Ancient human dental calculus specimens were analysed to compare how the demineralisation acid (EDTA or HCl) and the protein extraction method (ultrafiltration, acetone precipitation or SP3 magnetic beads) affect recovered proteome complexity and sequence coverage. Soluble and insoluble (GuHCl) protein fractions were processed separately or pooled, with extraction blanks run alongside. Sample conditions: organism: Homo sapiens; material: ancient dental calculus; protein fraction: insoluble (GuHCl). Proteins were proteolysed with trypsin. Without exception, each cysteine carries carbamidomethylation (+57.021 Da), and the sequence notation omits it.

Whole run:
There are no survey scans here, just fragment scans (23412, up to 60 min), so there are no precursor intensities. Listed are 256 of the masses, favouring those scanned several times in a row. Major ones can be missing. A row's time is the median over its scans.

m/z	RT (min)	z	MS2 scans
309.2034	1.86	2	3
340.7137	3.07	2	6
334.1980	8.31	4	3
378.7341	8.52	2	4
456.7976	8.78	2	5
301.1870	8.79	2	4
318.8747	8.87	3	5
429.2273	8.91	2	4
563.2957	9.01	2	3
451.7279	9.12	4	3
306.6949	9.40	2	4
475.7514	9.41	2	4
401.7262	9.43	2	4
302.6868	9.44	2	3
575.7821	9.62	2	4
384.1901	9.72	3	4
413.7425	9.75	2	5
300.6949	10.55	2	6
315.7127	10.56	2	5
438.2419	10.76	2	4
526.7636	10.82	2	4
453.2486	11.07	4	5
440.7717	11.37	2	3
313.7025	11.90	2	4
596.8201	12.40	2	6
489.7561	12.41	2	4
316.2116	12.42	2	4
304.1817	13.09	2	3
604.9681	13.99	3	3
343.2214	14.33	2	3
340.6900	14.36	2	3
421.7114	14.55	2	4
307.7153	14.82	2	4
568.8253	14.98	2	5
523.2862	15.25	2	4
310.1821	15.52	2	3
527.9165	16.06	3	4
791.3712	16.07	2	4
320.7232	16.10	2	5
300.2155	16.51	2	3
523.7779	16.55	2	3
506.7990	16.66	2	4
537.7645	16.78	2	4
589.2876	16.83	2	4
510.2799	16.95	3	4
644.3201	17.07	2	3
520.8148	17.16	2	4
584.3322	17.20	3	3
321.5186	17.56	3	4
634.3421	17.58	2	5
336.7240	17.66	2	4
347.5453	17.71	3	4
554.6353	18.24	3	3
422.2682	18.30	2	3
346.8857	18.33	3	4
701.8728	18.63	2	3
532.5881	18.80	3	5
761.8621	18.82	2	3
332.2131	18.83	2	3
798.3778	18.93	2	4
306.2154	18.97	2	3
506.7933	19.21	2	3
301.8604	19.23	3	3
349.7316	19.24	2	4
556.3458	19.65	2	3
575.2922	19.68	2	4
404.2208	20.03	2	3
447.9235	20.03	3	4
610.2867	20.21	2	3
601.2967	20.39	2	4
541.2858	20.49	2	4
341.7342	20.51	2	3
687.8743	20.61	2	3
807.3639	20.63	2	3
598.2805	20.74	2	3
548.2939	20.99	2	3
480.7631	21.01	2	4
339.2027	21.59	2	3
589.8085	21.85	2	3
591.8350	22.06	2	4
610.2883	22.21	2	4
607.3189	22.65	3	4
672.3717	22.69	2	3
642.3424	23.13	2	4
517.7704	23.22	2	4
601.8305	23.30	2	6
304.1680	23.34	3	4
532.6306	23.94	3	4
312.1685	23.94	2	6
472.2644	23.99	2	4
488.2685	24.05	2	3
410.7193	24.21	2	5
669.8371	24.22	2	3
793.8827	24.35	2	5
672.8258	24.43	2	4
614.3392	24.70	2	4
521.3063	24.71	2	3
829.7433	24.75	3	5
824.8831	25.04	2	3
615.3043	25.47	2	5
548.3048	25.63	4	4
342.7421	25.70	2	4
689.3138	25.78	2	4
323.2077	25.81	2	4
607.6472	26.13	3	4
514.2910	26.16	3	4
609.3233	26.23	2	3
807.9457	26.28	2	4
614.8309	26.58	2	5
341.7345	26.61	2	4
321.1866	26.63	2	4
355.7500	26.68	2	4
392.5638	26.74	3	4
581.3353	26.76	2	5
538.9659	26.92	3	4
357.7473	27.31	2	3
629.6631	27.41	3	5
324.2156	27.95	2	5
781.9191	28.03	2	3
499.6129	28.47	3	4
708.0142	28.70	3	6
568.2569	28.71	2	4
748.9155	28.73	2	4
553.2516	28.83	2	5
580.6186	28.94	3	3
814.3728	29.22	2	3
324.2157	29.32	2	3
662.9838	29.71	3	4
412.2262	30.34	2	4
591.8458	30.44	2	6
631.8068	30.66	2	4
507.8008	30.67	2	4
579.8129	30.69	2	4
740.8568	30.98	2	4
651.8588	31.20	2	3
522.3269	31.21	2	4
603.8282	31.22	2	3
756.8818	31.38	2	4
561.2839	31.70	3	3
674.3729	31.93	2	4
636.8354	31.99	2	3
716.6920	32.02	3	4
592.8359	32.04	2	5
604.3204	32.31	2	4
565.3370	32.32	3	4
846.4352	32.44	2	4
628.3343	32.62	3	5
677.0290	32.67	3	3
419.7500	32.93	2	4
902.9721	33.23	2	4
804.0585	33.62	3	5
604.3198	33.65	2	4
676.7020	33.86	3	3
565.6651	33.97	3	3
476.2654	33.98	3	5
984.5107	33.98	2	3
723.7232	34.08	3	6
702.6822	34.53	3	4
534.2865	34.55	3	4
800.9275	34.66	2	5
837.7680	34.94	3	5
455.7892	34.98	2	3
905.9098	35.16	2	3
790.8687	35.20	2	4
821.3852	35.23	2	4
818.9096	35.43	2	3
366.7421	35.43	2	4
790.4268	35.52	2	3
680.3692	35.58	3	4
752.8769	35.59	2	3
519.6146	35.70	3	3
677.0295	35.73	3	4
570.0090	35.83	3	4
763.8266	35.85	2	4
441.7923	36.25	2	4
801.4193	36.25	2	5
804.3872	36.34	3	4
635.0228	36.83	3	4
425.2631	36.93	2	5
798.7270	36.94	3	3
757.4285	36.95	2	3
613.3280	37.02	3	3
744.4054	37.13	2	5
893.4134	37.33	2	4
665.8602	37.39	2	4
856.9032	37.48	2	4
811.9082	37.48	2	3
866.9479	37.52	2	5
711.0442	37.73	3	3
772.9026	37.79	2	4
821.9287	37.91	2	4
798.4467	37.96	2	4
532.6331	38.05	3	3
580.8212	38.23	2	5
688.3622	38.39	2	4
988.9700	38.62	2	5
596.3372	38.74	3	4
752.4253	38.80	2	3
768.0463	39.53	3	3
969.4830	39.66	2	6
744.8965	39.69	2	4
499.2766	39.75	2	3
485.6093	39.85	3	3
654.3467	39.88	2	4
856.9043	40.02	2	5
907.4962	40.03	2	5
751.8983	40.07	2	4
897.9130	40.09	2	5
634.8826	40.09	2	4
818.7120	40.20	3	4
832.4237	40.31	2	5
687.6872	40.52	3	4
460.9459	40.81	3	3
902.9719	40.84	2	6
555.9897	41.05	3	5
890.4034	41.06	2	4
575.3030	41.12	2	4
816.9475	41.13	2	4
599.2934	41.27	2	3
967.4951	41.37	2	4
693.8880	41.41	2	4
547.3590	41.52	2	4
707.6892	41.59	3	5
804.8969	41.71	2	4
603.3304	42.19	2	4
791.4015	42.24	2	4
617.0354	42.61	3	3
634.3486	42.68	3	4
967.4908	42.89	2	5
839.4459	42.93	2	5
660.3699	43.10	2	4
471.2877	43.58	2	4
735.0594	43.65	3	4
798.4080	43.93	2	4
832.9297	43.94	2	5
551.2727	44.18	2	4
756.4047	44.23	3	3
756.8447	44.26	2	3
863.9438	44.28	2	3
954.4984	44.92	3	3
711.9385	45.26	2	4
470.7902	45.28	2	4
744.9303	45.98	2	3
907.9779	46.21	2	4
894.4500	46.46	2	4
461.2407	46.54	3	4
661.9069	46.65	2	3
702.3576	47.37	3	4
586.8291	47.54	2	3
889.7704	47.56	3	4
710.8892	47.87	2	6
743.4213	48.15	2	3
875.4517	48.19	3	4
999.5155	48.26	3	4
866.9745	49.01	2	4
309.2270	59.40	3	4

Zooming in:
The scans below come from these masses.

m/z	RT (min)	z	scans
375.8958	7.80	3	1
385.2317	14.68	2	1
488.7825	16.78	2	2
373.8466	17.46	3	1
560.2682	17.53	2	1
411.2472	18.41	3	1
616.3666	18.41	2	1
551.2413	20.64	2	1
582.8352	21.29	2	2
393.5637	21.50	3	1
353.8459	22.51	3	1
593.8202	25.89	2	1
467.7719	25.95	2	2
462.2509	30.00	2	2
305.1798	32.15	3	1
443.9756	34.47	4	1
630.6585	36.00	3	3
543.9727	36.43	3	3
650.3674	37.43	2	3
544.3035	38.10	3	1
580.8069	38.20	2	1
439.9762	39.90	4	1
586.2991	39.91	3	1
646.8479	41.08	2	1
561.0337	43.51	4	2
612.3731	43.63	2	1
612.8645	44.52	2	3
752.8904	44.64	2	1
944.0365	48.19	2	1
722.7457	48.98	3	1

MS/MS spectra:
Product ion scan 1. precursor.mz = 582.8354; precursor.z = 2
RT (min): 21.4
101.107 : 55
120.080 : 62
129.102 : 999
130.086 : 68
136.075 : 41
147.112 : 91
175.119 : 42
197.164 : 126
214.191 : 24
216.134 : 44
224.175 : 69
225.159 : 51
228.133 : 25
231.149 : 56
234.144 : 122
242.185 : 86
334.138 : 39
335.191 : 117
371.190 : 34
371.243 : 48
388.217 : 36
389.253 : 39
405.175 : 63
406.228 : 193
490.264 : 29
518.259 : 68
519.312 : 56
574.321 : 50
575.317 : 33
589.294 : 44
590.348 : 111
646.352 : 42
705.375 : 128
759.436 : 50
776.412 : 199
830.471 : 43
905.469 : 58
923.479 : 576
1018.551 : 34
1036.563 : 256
Candidate peptides:
1) KLFADAIATSK, 99%
What each peak is:
a_1+ 101.107
Imm-F 120.080
y_1-H2O+ 129.102
y_1-NH3+ 130.086
y_1+ 147.112
a_2+ 214.191
y_2-H2O+ 216.134
b_2-H2O+ 224.175
b_2-NH3+ 225.159
y_2+ 234.144
b_2+ 242.185
int(FAD) 334.138
y_3+ 335.191
int(ADAI) 371.190
b_3-H2O+ 371.243
y_4-H2O+ 388.217
b_3+ 389.253
int(FADA) 405.175
y_4+ 406.228
y_5+ 519.312
precursor-NH3++ 574.321
b_5+ 575.317
y_6+ 590.348
b_6+ 646.352
y_7+ 705.375
b_7+ 759.436
y_8+ 776.412
b_8+ 830.471
y_9-H2O+ 905.469
y_9+ 923.479
b_10+ 1018.551
y_10+ 1036.563

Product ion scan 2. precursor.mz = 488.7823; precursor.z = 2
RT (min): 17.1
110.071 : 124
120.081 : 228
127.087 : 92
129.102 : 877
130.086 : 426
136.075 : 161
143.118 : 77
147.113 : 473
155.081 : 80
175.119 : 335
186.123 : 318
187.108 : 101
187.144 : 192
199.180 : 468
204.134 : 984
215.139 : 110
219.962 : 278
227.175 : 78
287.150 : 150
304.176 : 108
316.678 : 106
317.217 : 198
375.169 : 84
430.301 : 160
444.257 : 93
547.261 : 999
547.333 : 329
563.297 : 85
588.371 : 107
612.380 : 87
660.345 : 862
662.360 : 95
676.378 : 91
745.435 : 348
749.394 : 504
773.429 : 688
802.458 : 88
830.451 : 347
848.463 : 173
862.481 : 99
Candidate peptides:
1) FRQN(deam)LLGK, 85%
2) FRQ(deam)NLLGK, 15%
What each peak is (best match):
Imm-F 120.081
y_1-H2O+ 129.102
y_1-NH3+ 130.086
y_1+ 147.113
y_2-H2O+ 186.123
y_2-NH3+ 187.108
int(LL-CO) 199.180
y_2+ 204.134
int(LL) 227.175
b_2-NH3+ 287.150
b_2+ 304.176
y_3+ 317.217
y_4+ 430.301
b_4+ 547.261
b_5+ 660.345
a_6+ 745.435
b_6+ 773.429
a_7+ 802.458
b_7+ 830.451

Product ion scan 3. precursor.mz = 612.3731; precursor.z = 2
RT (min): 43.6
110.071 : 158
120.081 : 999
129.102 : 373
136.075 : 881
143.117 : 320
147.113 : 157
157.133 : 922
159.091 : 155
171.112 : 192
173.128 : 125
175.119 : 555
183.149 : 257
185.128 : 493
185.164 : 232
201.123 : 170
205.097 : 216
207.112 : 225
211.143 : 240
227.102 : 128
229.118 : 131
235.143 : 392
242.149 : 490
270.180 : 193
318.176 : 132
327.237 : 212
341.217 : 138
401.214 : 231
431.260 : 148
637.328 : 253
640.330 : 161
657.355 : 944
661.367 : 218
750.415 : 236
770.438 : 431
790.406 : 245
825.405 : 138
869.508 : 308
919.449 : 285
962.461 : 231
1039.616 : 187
Candidate peptides:
1) AIGLVLPELNGK, 99%
What each peak is:
y_1-H2O+ 129.102
y_1+ 147.113
a_2+ 157.133
b_2+ 185.128
b_3+ 242.149
int(GLV) 270.180
y_3+ 318.176
y_4+ 431.260
y_6-NH3+ 640.330
y_6+ 657.355
y_7+ 770.438
y_8+ 869.508
y_10+ 1039.616

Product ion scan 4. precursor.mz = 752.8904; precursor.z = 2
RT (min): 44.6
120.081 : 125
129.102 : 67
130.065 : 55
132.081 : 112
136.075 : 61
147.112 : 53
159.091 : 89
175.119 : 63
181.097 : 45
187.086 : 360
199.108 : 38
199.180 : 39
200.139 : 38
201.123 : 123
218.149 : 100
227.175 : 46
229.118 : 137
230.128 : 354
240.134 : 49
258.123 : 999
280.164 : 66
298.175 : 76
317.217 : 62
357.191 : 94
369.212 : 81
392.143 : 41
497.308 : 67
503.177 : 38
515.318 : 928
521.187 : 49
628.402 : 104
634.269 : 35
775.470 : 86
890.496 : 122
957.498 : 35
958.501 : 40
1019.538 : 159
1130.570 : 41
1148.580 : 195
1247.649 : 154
Candidate peptides: unassigned

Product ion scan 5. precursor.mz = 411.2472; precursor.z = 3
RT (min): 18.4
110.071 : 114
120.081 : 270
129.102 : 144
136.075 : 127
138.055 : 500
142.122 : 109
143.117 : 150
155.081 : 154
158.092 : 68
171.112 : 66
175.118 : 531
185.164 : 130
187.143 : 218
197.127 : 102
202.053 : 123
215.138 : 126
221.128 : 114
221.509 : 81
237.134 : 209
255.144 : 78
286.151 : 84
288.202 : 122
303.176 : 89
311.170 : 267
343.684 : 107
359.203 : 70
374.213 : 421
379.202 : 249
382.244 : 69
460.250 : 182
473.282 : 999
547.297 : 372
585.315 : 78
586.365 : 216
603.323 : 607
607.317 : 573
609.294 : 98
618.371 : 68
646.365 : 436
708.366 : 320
Candidate peptides:
1) VHPVNVLVAQR, 99%
What each peak is:
Imm-H 110.071
int(VA-CO) 143.117
y_1-NH3+ 158.092
int(VA) 171.112
y_1+ 175.118
int(PV) 197.127
b_2+ 237.134
y_2-NH3+ 286.151
y_2+ 303.176
int(PVN) 311.170
y_3+ 374.213
y_4+ 473.282
b_5+ 547.297
y_5+ 586.365
a_6+ 618.371
b_6+ 646.365

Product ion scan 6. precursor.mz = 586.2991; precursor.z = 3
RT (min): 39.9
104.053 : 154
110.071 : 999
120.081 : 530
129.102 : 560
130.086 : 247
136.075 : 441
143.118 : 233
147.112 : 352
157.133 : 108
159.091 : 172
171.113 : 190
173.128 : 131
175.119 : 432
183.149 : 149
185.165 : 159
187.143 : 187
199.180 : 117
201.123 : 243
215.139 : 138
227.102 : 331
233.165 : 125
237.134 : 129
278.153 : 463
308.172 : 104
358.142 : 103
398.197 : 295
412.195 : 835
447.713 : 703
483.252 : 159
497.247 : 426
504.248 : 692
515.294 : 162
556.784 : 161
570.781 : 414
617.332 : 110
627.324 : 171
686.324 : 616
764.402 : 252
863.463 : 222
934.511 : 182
Candidate peptides:
1) ERWDVHAVFLPEMK, 99%
What each peak is:
Imm-M 104.053
Imm-H 110.071
Imm-F 120.081
y_1-H2O+ 129.102
y_1-NH3+ 130.086
int(AV-CO) 143.118
y_1+ 147.112
Imm-W 159.091
int(AV) 171.113
int(PE) 227.102
int(VH) 237.134
y_2+ 278.153
int(VHA) 308.172
int(PEM) 358.142
b_6++ 412.195
b_7++ 447.713
b_8++ 497.247
y_4+ 504.248
b_9++ 570.781
y_5+ 617.332
b_10++ 627.324
b_5+ 686.324
y_6+ 764.402
y_7+ 863.463
y_8+ 934.511

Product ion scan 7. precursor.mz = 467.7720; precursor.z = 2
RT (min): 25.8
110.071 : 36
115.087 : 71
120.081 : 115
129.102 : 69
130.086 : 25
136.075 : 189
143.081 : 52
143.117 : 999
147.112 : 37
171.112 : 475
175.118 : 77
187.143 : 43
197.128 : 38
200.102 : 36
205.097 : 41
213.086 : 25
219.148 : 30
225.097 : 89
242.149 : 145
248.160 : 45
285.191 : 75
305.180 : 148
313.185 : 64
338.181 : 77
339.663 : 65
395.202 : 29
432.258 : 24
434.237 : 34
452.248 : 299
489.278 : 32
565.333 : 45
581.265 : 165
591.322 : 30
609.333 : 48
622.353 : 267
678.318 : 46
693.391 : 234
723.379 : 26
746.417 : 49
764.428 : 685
Candidate peptides:
1) AVAAGIFGTK, 99%
What each peak is:
int(AA-CO) 115.087
Imm-F 120.081
y_1-H2O+ 129.102
y_1-NH3+ 130.086
int(AA) 143.081
a_2+ 143.117
y_1+ 147.112
b_2+ 171.112
int(AAG) 200.102
int(FG) 205.097
b_3+ 242.149
y_2+ 248.160
a_4+ 285.191
y_3+ 305.180
b_4+ 313.185
y_4-H2O+ 434.237
y_4+ 452.248
y_5+ 565.333
y_6+ 622.353
y_7+ 693.391
y_8-H2O+ 746.417
y_8+ 764.428

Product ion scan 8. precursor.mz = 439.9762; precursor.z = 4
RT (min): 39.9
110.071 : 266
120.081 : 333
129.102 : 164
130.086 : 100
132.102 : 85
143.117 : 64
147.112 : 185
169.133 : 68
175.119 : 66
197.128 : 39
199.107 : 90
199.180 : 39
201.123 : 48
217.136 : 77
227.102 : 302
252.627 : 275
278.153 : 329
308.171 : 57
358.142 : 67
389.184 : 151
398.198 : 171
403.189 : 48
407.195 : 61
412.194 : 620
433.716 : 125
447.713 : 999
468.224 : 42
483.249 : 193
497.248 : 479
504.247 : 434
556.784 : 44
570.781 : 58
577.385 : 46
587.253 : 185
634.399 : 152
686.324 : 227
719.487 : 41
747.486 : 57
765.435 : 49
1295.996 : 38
The same neutral mass as scan 6, at another charge and at about the same time. Shared peaks include scan 6's b_5+, b_6++, b_7++, b_8++, b_9++, y_1+, y_2+ and y_4+.
Candidate peptides:
1) ERWDVHAVFLPEMK, 99%
What each peak is:
Imm-H 110.071
Imm-F 120.081
y_1-H2O+ 129.102
y_1-NH3+ 130.086
y_1+ 147.112
int(PE-CO) 199.107
int(PE) 227.102
y_4++ 252.627
y_2+ 278.153
int(VHA) 308.171
int(PEM) 358.142
y_3-H2O+ 389.184
b_6-H2O++ 403.189
y_3+ 407.195
b_6++ 412.194
b_7++ 447.713
b_8++ 497.248
y_4+ 504.247
b_9++ 570.781
b_4+ 587.253
b_5+ 686.324

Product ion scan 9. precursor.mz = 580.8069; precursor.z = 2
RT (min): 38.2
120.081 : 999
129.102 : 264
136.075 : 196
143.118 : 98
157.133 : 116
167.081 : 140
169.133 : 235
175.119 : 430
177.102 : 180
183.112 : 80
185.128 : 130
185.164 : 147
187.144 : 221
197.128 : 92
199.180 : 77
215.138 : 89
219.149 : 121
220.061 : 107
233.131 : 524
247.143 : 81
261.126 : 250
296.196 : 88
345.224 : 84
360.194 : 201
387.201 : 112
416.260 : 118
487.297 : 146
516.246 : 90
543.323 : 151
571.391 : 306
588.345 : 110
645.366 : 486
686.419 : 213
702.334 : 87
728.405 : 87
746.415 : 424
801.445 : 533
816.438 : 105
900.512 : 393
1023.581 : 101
Candidate peptides:
1) (pyro)-QVGFTGTAAGLR, 99%
What each peak is:
Imm-F 120.081
y_1+ 175.119
a_2+ 183.112
y_3+ 345.224
y_4+ 416.260
y_5+ 487.297
b_5+ 516.246
y_6+ 588.345
y_7+ 645.366
y_8-H2O+ 728.405
y_8+ 746.415
Another precursor seems to contribute: M(ox)LVDDGILLR/2 at m/z 580.82, with b_2+ 261.126, b_3+ 360.194, y_5+ 571.391, y_6+ 686.419, y_7+ 801.445, y_8+ 900.512

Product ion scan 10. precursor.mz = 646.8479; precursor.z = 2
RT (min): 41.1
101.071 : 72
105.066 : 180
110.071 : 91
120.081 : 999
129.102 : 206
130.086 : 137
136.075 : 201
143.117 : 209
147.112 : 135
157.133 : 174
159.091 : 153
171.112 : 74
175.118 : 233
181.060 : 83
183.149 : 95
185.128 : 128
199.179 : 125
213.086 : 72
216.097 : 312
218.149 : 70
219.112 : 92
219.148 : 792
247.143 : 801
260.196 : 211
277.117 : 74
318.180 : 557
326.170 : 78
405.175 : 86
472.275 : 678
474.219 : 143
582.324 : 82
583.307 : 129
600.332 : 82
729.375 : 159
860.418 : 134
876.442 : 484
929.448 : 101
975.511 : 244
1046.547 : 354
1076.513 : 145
Candidate peptides:
1) VFAVFEQPDIK, 50%
2) VFAVFEQPDLK, 50%
What each peak is (best match):
Imm-Q 101.071
Imm-F 120.081
y_1-H2O+ 129.102
y_1-NH3+ 130.086
int(AV-CO) 143.117
y_1+ 147.112
int(AV) 171.112
int(PD) 213.086
int(FA) 219.112
a_2+ 219.148
b_2+ 247.143
y_2+ 260.196
int(FE) 277.117
b_3+ 318.180
int(PDI) 326.170
int(FEQ) 405.175
y_4+ 472.275
y_5-H2O+ 582.324
y_5-NH3+ 583.307
y_5+ 600.332
y_6+ 729.375
y_7+ 876.442
y_8+ 975.511
y_9+ 1046.547

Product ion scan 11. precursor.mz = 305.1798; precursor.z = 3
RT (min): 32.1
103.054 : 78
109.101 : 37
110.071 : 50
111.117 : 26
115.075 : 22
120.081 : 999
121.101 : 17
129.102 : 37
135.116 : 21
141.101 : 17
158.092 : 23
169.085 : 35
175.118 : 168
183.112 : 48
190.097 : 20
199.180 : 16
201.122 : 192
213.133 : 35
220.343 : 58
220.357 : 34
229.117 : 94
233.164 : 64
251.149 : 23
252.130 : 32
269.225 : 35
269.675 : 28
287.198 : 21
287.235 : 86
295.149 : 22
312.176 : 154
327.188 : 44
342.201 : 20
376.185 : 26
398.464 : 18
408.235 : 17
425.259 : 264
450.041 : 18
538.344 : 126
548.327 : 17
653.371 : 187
Candidate peptides:
1) FIDLLHR, 99%
What each peak is:
Imm-H 110.071
Imm-F 120.081
y_1-NH3+ 158.092
y_1+ 175.118
int(ID-CO) 201.122
y_3++ 213.133
int(ID) 229.117
a_2+ 233.164
int(LH) 251.149
y_4++ 269.675
y_2-NH3+ 295.149
y_2+ 312.176
y_5++ 327.188
int(IDL) 342.201
b_3+ 376.185
y_3-NH3+ 408.235
y_3+ 425.259
y_4+ 538.344
y_5+ 653.371

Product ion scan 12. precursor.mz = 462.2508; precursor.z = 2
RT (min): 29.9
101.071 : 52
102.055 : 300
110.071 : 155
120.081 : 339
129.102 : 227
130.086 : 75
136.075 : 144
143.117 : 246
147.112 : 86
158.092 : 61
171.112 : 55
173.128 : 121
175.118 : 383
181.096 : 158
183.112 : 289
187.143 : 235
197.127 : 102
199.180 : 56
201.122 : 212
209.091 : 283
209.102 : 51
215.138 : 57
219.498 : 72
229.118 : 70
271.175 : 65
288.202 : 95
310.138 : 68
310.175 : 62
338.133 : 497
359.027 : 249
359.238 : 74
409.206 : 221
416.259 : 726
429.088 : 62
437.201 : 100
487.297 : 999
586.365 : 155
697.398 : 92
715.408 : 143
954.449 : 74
Candidate peptides:
1) (pyro)-QPEVAGALR, 99%
What each peak is:
Imm-Q 101.071
Imm-E 102.055
int(VA-CO) 143.117
y_1-NH3+ 158.092
int(VA) 171.112
y_1+ 175.118
a_2+ 181.096
int(EV-CO) 201.122
b_2+ 209.091
int(EV) 229.118
y_2-NH3+ 271.175
y_2+ 288.202
a_3+ 310.138
b_3+ 338.133
y_3+ 359.238
a_4+ 409.206
y_4+ 416.259
b_4+ 437.201
y_5+ 487.297
y_6+ 586.365
y_7-H2O+ 697.398
y_7+ 715.408

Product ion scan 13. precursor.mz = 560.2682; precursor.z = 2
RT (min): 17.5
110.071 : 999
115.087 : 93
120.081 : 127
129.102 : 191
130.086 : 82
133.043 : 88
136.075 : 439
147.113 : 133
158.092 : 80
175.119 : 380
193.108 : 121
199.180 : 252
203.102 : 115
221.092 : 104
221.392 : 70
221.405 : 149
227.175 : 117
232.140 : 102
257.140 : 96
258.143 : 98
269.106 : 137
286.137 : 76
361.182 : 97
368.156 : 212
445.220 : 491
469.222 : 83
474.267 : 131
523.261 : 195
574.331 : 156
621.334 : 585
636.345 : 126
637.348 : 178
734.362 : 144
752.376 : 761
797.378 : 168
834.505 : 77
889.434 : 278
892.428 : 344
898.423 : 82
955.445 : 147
Candidate peptides:
1) TEHMFLGER, 99%
What each peak is:
Imm-H 110.071
Imm-F 120.081
y_1-NH3+ 158.092
y_1+ 175.119
a_2+ 203.102
int(HM) 269.106
y_3+ 361.182
b_3+ 368.156
y_7++ 445.220
y_4+ 474.267
y_5+ 621.334
y_6-H2O+ 734.362
y_6+ 752.376
y_7+ 889.434

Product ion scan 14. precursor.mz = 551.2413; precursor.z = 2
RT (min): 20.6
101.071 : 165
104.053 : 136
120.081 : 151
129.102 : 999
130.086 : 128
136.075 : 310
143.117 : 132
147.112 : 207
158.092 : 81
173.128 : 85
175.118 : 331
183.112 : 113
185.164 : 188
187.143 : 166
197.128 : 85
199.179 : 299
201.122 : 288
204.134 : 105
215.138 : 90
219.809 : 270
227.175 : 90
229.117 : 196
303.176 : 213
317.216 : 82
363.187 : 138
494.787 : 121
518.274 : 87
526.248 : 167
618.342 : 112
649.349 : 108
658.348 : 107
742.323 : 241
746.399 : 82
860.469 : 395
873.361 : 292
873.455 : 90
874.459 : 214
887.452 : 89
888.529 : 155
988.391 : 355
Candidate peptides:
1) IDMSEYSEK, 99%
What each peak is:
Imm-M 104.053
y_1-H2O+ 129.102
y_1-NH3+ 130.086
Imm-Y 136.075
y_1+ 147.112
a_2+ 201.122
b_2+ 229.117
y_3+ 363.187
y_4+ 526.248
y_6+ 742.323
y_7+ 873.361
y_8+ 988.391

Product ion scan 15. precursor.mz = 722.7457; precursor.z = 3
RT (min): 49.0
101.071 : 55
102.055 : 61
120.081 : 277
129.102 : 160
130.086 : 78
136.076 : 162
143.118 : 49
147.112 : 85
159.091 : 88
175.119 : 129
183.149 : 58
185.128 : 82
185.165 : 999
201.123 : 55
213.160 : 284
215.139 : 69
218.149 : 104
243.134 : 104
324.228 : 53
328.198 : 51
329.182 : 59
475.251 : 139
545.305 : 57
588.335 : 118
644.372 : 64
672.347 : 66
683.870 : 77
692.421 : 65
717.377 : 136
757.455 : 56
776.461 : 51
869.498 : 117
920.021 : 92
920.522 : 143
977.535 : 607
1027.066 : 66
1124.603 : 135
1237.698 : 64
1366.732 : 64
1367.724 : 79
Candidate peptides:
1) LVDTWLRPLLEIEIEQAK, 99%
What each peak is:
Imm-Q 101.071
Imm-E 102.055
y_1-H2O+ 129.102
y_1-NH3+ 130.086
y_1+ 147.112
Imm-W 159.091
a_2+ 185.165
y_2-NH3+ 201.123
b_2+ 213.160
int(LE-CO) 215.139
y_2+ 218.149
int(LE) 243.134
int(PLL) 324.228
y_3-H2O+ 328.198
y_3-NH3+ 329.182
y_4+ 475.251
y_5+ 588.335
y_6+ 717.377
y_13++ 776.461
y_14++ 869.498
y_15++ 920.021
y_15++ 13C 920.522
y_16++ 977.535
y_17++ 1027.066

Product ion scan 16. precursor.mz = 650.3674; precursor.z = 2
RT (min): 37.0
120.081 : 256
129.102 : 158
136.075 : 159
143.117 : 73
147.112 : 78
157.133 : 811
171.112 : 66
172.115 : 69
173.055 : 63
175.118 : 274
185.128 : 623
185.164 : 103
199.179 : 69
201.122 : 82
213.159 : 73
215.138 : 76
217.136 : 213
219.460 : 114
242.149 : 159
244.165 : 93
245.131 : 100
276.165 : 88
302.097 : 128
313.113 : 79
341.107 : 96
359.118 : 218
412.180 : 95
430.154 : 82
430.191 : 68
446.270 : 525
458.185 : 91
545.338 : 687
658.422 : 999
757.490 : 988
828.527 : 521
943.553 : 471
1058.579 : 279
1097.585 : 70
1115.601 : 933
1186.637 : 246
Candidate peptides: no peptide assigned

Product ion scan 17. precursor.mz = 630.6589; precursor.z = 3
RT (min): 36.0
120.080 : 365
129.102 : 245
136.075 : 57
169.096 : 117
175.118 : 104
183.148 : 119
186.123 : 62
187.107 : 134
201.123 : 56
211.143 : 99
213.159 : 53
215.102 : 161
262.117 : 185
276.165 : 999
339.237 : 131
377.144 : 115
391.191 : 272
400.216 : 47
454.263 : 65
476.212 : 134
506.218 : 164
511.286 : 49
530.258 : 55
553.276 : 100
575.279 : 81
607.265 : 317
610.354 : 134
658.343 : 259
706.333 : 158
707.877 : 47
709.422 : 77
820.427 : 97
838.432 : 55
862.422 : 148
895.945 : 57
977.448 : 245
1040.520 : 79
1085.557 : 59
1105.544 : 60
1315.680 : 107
Candidate peptides:
1) VDFNVPLKDGVVTDDTR, 99%
What each peak is:
Imm-F 120.080
y_1+ 175.118
int(PL-CO) 183.148
a_2+ 187.107
int(VT) 201.123
int(PL) 211.143
b_2+ 215.102
int(FN) 262.117
y_2+ 276.165
int(PLK) 339.237
int(DFN) 377.144
y_3+ 391.191
int(KDGV) 400.216
int(PLKD) 454.263
b_4+ 476.212
y_4+ 506.218
int(PLKDG) 511.286
y_10++ 553.276
b_5+ 575.279
y_5+ 607.265
int(PLKDGV) 610.354
y_12++ 658.343
y_6+ 706.333
y_13++ 707.877
y_15++ 838.432
y_8+ 862.422
y_16++ 895.945
y_9+ 977.448
b_10+ 1085.557
y_10+ 1105.544
y_12+ 1315.680

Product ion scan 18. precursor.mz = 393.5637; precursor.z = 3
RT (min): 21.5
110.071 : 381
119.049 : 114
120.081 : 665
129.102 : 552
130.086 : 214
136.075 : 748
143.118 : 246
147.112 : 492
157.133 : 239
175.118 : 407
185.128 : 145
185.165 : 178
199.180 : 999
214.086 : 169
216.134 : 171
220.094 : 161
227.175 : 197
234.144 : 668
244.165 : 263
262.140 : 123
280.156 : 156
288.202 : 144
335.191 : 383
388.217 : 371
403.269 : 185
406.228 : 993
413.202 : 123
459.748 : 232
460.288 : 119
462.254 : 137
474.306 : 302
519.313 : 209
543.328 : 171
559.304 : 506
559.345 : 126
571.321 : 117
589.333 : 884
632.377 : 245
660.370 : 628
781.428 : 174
Against scan 1, this peptide measures about 14.01 Da heavier. The peaks in common include scan 1's y_1+, y_2+, y_3+, y_4+ and y_5+. Shifted by that mass: that scan's b_3+ to 403.269, b_5+ to 589.333, b_6+ to 660.370.
Candidate peptides:
1) K(me)LFADAIATSK, 75%
2) KLFAEAIATSK, 10%
3) something unlisted, 15%
What each peak is (best match):
Imm-F 120.081
y_1-H2O+ 129.102
y_1-NH3+ 130.086
y_1+ 147.112
int(AI-CO) 157.133
int(AI) 185.128
y_2-H2O+ 216.134
y_2+ 234.144
y_3+ 335.191
y_4-H2O+ 388.217
b_3+ 403.269
y_4+ 406.228
b_4+ 474.306
y_5+ 519.313
b_5-H2O+ 571.321
b_5+ 589.333
a_6+ 632.377
b_6+ 660.370

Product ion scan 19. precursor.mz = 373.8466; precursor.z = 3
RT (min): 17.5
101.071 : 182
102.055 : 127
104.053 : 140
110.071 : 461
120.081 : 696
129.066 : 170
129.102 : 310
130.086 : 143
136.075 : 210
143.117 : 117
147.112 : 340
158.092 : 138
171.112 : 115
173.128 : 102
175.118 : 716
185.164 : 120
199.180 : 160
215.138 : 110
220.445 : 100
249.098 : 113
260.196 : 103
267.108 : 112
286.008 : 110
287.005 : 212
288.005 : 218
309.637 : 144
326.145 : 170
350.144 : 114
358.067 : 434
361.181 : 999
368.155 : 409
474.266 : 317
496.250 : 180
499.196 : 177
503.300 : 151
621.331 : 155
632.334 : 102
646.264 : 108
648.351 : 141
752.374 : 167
The same neutral mass as scan 13, in a different charge state and at about the same time. Recurring here: that scan's b_3+, y_1+, y_3+, y_4+, y_5+ and y_6+.
Candidate peptides:
1) TEHMFLGER, 99%
What each peak is:
Imm-E 102.055
Imm-M 104.053
Imm-H 110.071
Imm-F 120.081
int(LG-CO) 143.117
y_1-NH3+ 158.092
int(LG) 171.112
y_1+ 175.118
int(EH-H2O) 249.098
int(EH) 267.108
b_3-H2O+ 350.144
y_3+ 361.181
b_3+ 368.155
y_4+ 474.266
b_4+ 499.196
y_5+ 621.331
b_5+ 646.264
y_6+ 752.374

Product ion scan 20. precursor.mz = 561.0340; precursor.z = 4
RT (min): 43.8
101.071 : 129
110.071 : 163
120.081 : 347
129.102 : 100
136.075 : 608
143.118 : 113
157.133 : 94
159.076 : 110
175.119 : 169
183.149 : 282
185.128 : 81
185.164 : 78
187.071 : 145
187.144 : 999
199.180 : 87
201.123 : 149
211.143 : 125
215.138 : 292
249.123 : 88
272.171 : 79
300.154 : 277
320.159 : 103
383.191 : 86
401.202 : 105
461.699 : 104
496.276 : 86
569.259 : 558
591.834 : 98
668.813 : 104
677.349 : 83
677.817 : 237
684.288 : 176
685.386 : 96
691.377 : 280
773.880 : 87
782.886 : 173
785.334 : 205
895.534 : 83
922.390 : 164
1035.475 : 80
Candidate peptides:
1) TIADLYPITFALHTDHCPR, 99%
What each peak is:
Imm-H 110.071
Imm-F 120.081
Imm-Y 136.075
int(IA-CO) 157.133
int(AD-CO) 159.076
y_1+ 175.119
int(PI-CO) 183.149
int(IA) 185.128
int(AD) 187.071
a_2+ 187.144
int(PI) 211.143
b_2+ 215.138
int(TF) 249.123
y_2+ 272.171
int(IAD) 300.154
int(TFA) 320.159
b_4-H2O+ 383.191
b_4+ 401.202
y_7++ 461.699
b_5-H2O+ 496.276
y_4+ 569.259
y_11-H2O++ 668.813
b_6+ 677.349
y_11++ 677.817
y_5+ 684.288
y_13-H2O++ 773.880
y_13++ 782.886
y_6+ 785.334
y_7+ 922.390
y_8+ 1035.475

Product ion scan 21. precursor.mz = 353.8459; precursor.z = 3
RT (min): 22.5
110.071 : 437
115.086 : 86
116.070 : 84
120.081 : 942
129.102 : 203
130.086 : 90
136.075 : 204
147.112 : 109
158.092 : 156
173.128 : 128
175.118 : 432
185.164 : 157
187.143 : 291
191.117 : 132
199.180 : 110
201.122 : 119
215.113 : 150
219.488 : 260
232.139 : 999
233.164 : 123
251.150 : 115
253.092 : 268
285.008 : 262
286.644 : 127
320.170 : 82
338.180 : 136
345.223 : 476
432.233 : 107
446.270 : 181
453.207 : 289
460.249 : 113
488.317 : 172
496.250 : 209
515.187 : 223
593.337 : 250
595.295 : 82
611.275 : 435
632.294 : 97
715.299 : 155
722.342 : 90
Candidate peptides:
1) SLHN(deam)FDIGR, 99%
What each peak is:
Imm-H 110.071
Imm-F 120.081
y_1-NH3+ 158.092
a_2+ 173.128
y_1+ 175.118
b_2+ 201.122
y_2-NH3+ 215.113
y_2+ 232.139
int(LH) 251.150
int(HN(deam)) 253.092
b_3-H2O+ 320.170
b_3+ 338.180
y_3+ 345.223
b_4+ 453.207
y_4+ 460.249
int(HN(deam)FD) 515.187
b_6+ 715.299
y_6+ 722.342

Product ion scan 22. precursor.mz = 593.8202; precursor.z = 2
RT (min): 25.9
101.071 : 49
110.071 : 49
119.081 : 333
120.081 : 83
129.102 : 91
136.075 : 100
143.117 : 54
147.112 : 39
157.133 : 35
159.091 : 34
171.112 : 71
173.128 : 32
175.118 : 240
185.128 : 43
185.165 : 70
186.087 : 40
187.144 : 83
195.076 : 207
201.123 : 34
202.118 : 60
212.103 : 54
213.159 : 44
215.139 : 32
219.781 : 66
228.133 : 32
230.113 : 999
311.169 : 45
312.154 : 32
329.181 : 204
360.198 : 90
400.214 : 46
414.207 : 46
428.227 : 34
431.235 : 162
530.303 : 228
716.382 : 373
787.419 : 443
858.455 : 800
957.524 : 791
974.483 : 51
Candidate peptides:
1) TQVAAWVAGQR, 99%
What each peak is:
Imm-Q 101.071
int(VA-CO) 143.117
Imm-W 159.091
int(VA) 171.112
y_1+ 175.118
int(GQ) 186.087
a_2+ 202.118
b_2-H2O+ 212.103
int(QV) 228.133
b_2+ 230.113
b_3-H2O+ 311.169
b_3-NH3+ 312.154
b_3+ 329.181
y_3+ 360.198
b_4+ 400.214
y_4-NH3+ 414.207
int(VAAW) 428.227
y_4+ 431.235
y_5+ 530.303
y_6+ 716.382
y_7+ 787.419
y_8+ 858.455
y_9+ 957.524

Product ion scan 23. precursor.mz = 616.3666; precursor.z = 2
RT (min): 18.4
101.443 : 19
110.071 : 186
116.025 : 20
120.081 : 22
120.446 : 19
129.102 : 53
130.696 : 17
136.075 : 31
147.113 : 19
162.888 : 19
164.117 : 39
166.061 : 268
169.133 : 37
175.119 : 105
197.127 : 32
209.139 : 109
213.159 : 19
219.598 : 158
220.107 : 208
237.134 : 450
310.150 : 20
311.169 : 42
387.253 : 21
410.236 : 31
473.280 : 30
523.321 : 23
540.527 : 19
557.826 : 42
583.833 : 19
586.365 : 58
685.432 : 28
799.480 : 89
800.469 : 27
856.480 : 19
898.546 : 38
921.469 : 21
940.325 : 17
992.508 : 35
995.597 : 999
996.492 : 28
Same neutral mass as scan 5, in a different charge state and at about the same time. The peaks in common include scan 5's b_2+, y_1+, y_4+ and y_5+.
Candidate peptides:
1) VHPVNVLVAQR, 99%
What each peak is:
Imm-H 110.071
int(PV-CO) 169.133
y_1+ 175.119
int(PV) 197.127
a_2+ 209.139
int(VL) 213.159
b_2+ 237.134
int(PVN) 311.169
int(PVNV) 410.236
y_4+ 473.280
int(PVNVL) 523.321
y_5+ 586.365
y_6+ 685.432
y_7+ 799.480
y_8+ 898.546
y_9+ 995.597

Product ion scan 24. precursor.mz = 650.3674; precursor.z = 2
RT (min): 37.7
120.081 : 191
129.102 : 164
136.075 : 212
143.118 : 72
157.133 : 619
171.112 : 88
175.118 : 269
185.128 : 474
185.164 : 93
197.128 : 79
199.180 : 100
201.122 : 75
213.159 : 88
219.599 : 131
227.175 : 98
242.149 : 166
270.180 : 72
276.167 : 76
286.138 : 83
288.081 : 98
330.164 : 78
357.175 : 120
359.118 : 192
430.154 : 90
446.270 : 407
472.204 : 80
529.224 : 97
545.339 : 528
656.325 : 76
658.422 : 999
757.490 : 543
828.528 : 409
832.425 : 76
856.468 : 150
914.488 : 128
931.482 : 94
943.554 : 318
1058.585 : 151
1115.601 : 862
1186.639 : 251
Candidate peptides: unassigned

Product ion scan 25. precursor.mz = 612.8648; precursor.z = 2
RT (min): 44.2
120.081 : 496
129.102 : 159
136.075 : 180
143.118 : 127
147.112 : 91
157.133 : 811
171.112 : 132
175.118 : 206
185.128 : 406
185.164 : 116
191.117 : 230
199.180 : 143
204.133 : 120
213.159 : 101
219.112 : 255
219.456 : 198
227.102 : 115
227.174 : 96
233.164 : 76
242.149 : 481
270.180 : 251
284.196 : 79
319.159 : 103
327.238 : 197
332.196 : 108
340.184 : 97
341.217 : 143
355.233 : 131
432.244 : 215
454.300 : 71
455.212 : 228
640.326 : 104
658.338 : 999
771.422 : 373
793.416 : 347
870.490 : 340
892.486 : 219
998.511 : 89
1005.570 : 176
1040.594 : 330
Against scan 3, the neutral mass is about 0.98 Da heavier. The peaks in common include that scan's b_2+, b_3+ and y_1+. Shifted by that mass: that scan's y_3+ to 319.159, y_4+ to 432.244, y_6+ to 658.338, y_7+ to 771.422, y_8+ to 870.490.
Candidate peptides:
1) AIGLVLPELN(deam)GK, 99%
What each peak is:
y_1-H2O+ 129.102
int(IG-CO) 143.118
y_1+ 147.112
a_2+ 157.133
int(IG) 171.112
b_2+ 185.128
int(LV-CO) 185.164
y_2+ 204.133
int(LV) 213.159
int(PE) 227.102
b_3+ 242.149
int(GLV) 270.180
int(IGL) 284.196
y_3+ 319.159
a_4+ 327.238
int(LPE) 340.184
b_4+ 355.233
y_4+ 432.244
b_5+ 454.300
int(PELN(deam)) 455.212
y_6-H2O+ 640.326
y_6+ 658.338
y_7+ 771.422
y_8+ 870.490
y_10+ 1040.594

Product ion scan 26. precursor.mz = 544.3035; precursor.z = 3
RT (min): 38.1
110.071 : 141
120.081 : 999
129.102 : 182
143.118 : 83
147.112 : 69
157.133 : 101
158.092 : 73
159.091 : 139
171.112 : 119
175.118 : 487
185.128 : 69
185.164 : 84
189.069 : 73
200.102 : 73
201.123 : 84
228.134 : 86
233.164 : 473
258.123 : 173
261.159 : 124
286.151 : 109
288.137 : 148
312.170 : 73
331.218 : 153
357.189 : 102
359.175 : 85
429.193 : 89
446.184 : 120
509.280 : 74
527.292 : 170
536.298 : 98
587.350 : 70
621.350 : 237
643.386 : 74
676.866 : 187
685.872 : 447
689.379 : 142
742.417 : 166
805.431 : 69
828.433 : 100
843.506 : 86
Candidate peptides:
1) FIQ(deam)GLGLAGVEVDRR, 85%
2) something unlisted, 15%
What each peak is:
Imm-F 120.081
int(GL-CO) 143.118
int(LA-CO) 157.133
y_1-NH3+ 158.092
int(GL) 171.112
y_1+ 175.118
int(LA) 185.128
int(GLG) 228.134
a_2+ 233.164
b_2+ 261.159
y_2+ 331.218
y_10-H2O++ 527.292
y_10++ 536.298
y_12++ 621.350
y_13-H2O++ 676.866
y_13++ 685.872
y_14++ 742.417

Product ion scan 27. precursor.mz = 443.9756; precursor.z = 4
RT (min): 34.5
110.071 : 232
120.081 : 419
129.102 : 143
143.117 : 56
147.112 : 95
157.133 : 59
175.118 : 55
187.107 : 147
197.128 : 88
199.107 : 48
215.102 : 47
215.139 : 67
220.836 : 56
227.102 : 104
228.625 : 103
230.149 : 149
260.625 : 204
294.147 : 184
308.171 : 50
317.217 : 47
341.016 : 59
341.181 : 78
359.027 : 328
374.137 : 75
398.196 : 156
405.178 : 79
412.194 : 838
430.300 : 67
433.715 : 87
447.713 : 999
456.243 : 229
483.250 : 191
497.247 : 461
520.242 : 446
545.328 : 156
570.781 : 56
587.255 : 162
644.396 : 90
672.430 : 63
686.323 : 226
Relative to scan 8, this peptide measures about 16.00 Da heavier. Shared peaks include that scan's b_4+, b_5+, b_6++, b_7++, b_8++, b_9++ and y_1+. Shifted by that mass, divided by the ion's charge: that scan's y_2+ to 294.147, y_4+ to 520.242, y_4++ to 260.625.
Candidate peptides:
1) ERWDVHAVFLPEM(ox)K, 99%
What each peak is:
Imm-H 110.071
Imm-F 120.081
y_1-H2O+ 129.102
y_1+ 147.112
int(DV-CO) 187.107
int(PE-CO) 199.107
int(DV) 215.102
int(PE) 227.102
y_4-CH4SO++ 228.625
y_2-CH4SO+ 230.149
y_4++ 260.625
y_2+ 294.147
int(VHA) 308.171
int(PEM(ox)) 374.137
y_3-H2O+ 405.178
b_6++ 412.194
b_7++ 447.713
y_4-CH4SO+ 456.243
b_8++ 497.247
y_4+ 520.242
b_9++ 570.781
b_4+ 587.255
b_5+ 686.323

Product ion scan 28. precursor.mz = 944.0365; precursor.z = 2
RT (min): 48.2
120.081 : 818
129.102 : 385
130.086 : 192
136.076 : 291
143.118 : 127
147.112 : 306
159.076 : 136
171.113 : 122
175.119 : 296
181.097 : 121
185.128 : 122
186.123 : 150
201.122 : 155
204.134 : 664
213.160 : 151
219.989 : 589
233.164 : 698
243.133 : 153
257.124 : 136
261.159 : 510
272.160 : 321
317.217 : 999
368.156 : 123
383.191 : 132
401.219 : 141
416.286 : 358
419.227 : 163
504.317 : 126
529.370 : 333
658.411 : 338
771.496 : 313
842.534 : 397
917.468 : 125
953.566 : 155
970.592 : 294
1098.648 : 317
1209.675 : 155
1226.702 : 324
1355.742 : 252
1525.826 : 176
Candidate peptides:
1) LFTGLEQQQALELVLGK, 99%
What each peak is:
Imm-F 120.081
y_1-H2O+ 129.102
y_1-NH3+ 130.086
int(GL-CO) 143.118
y_1+ 147.112
int(TG) 159.076
int(GL) 171.113
int(AL) 185.128
y_2-H2O+ 186.123
y_2+ 204.134
int(LV) 213.160
a_2+ 233.164
int(LE) 243.133
int(QQ) 257.124
b_2+ 261.159
int(TGL) 272.160
y_3+ 317.217
b_4-H2O+ 401.219
y_4+ 416.286
b_4+ 419.227
y_5+ 529.370
y_6+ 658.411
y_7+ 771.496
y_8+ 842.534
b_8+ 917.468
y_9-NH3+ 953.566
y_9+ 970.592
y_10+ 1098.648
y_11-NH3+ 1209.675
y_11+ 1226.702
y_12+ 1355.742

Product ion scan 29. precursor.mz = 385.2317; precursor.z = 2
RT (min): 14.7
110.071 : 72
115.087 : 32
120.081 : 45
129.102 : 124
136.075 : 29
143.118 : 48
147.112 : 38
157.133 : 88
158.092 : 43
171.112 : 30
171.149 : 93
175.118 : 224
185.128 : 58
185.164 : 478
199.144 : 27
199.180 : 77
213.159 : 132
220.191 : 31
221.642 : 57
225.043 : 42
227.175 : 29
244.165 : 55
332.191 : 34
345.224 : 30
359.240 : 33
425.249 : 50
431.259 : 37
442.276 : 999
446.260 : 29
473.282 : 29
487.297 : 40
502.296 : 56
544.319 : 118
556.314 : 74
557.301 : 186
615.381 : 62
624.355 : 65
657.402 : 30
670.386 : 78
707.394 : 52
Candidate peptides:
1) VLDPAVR, 90%
What each peak is:
int(AV-CO) 143.118
y_1-NH3+ 158.092
int(AV) 171.112
y_1+ 175.118
a_2+ 185.164
b_2+ 213.159
y_4++ 221.642
y_3+ 345.224
y_4-NH3+ 425.249
y_4+ 442.276
y_5+ 557.301
y_6+ 670.386

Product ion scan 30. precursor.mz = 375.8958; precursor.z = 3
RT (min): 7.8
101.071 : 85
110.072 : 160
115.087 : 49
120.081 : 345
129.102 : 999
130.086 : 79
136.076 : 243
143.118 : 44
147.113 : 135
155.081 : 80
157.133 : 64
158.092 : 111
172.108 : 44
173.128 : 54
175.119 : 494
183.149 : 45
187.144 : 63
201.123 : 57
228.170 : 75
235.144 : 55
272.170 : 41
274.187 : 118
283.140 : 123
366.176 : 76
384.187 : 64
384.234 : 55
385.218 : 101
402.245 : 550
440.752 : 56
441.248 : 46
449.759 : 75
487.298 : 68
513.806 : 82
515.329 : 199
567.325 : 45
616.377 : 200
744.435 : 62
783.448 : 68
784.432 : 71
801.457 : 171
Candidate peptides:
1) VKPGQTIQVR, 99%
What each peak is:
Imm-Q 101.071
int(PG) 155.081
y_1-NH3+ 158.092
y_1+ 175.119
b_2+ 228.170
y_2+ 274.187
int(PGQ) 283.140
int(PGQT) 384.187
y_3-H2O+ 384.234
y_3-NH3+ 385.218
y_3+ 402.245
y_8-H2O++ 440.752
y_8-NH3++ 441.248
y_8++ 449.759
y_9++ 513.806
y_4+ 515.329
y_5+ 616.377
y_6+ 744.435
y_7-H2O+ 783.448
y_7-NH3+ 784.432
y_7+ 801.457

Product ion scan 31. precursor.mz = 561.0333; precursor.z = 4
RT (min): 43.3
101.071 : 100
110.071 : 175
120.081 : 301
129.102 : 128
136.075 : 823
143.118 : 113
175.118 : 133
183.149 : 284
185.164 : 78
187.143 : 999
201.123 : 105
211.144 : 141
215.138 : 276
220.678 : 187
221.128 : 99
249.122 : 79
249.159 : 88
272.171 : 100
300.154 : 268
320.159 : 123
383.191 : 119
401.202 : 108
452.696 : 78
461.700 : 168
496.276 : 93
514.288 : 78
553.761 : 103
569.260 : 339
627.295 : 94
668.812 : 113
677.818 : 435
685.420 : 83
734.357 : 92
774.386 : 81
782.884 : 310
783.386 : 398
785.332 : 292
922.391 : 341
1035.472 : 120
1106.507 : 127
The same precursor as scan 20. The peaks in common include scan 20's y_2+, y_4+, y_6+, y_7+, y_7++, y_8+, y_11++ and y_13++.
Candidate peptides:
1) TIADLYPITFALHTDHCPR, 99%
What each peak is:
Imm-H 110.071
Imm-F 120.081
Imm-Y 136.075
y_1+ 175.118
int(PI-CO) 183.149
a_2+ 187.143
int(PI) 211.144
b_2+ 215.138
int(TF-CO) 221.128
int(TF) 249.122
y_2+ 272.171
int(IAD) 300.154
int(TFA) 320.159
b_4-H2O+ 383.191
b_4+ 401.202
y_7-H2O++ 452.696
y_7++ 461.700
b_5-H2O+ 496.276
b_5+ 514.288
y_9++ 553.761
y_4+ 569.260
y_10++ 627.295
y_11-H2O++ 668.812
y_11++ 677.818
y_12++ 734.357
y_13++ 782.884
y_13++ 13C 783.386
y_6+ 785.332
y_7+ 922.391
y_8+ 1035.472
y_9+ 1106.507

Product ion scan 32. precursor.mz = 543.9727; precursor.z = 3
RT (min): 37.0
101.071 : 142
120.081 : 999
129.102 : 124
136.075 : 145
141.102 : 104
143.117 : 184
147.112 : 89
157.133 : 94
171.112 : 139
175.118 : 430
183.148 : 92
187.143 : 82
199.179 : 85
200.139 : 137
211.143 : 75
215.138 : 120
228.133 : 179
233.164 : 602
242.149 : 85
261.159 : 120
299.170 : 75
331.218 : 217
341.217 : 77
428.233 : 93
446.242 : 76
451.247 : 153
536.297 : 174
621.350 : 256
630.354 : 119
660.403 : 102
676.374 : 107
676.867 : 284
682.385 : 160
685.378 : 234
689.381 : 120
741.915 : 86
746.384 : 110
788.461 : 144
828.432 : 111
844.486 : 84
Against scan 26, the neutral mass is about 0.99 Da lighter. The peaks in common include that scan's b_2+, y_1+, y_2+, y_10++ and y_12++. Moved by the same mass, divided by the ion's charge: that scan's y_13++ to 685.378, y_14++ to 741.915.
Candidate peptides:
1) FIQGLGLAGVEVDRR, 99%
What each peak is:
Imm-Q 101.071
Imm-F 120.081
int(GL-CO) 143.117
int(GL) 171.112
y_1+ 175.118
int(GLG) 228.133
a_2+ 233.164
int(IQ) 242.149
b_2+ 261.159
int(IQG) 299.170
y_2+ 331.218
int(GLGL) 341.217
b_4-H2O+ 428.233
b_4+ 446.242
y_8++ 451.247
y_10++ 536.297
y_12++ 621.350
y_13-H2O++ 676.374
y_13-NH3++ 676.867
y_13++ 685.378
y_14++ 741.915

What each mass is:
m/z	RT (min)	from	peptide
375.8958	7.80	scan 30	VKPGQTIQVR
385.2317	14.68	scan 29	VLDPAVR
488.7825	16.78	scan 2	FRQN(deam)LLGK (site uncertain)
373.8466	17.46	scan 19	TEHMFLGER
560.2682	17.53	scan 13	TEHMFLGER
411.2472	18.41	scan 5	VHPVNVLVAQR
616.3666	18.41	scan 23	VHPVNVLVAQR
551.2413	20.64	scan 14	IDMSEYSEK
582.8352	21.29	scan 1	KLFADAIATSK
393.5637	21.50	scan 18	K(me)LFADAIATSK (uncertain)
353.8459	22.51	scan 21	SLHN(deam)FDIGR
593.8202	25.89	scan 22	TQVAAWVAGQR
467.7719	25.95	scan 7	AVAAGIFGTK
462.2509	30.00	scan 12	(pyro)-QPEVAGALR
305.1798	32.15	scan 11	FIDLLHR
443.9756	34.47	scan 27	ERWDVHAVFLPEM(ox)K
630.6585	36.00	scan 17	VDFNVPLKDGVVTDDTR
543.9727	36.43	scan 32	FIQGLGLAGVEVDRR
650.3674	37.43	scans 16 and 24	no label
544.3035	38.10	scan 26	FIQ(deam)GLGLAGVEVDRR
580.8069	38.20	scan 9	(pyro)-QVGFTGTAAGLR
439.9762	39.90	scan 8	ERWDVHAVFLPEMK
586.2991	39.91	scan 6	ERWDVHAVFLPEMK
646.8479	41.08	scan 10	VFAVFEQPDIK (I or L uncertain)
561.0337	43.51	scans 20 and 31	TIADLYPITFALHTDHCPR
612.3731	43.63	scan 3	AIGLVLPELNGK
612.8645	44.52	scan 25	AIGLVLPELN(deam)GK
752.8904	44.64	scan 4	no label
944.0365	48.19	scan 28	LFTGLEQQQALELVLGK
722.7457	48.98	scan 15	LVDTWLRPLLEIEIEQAK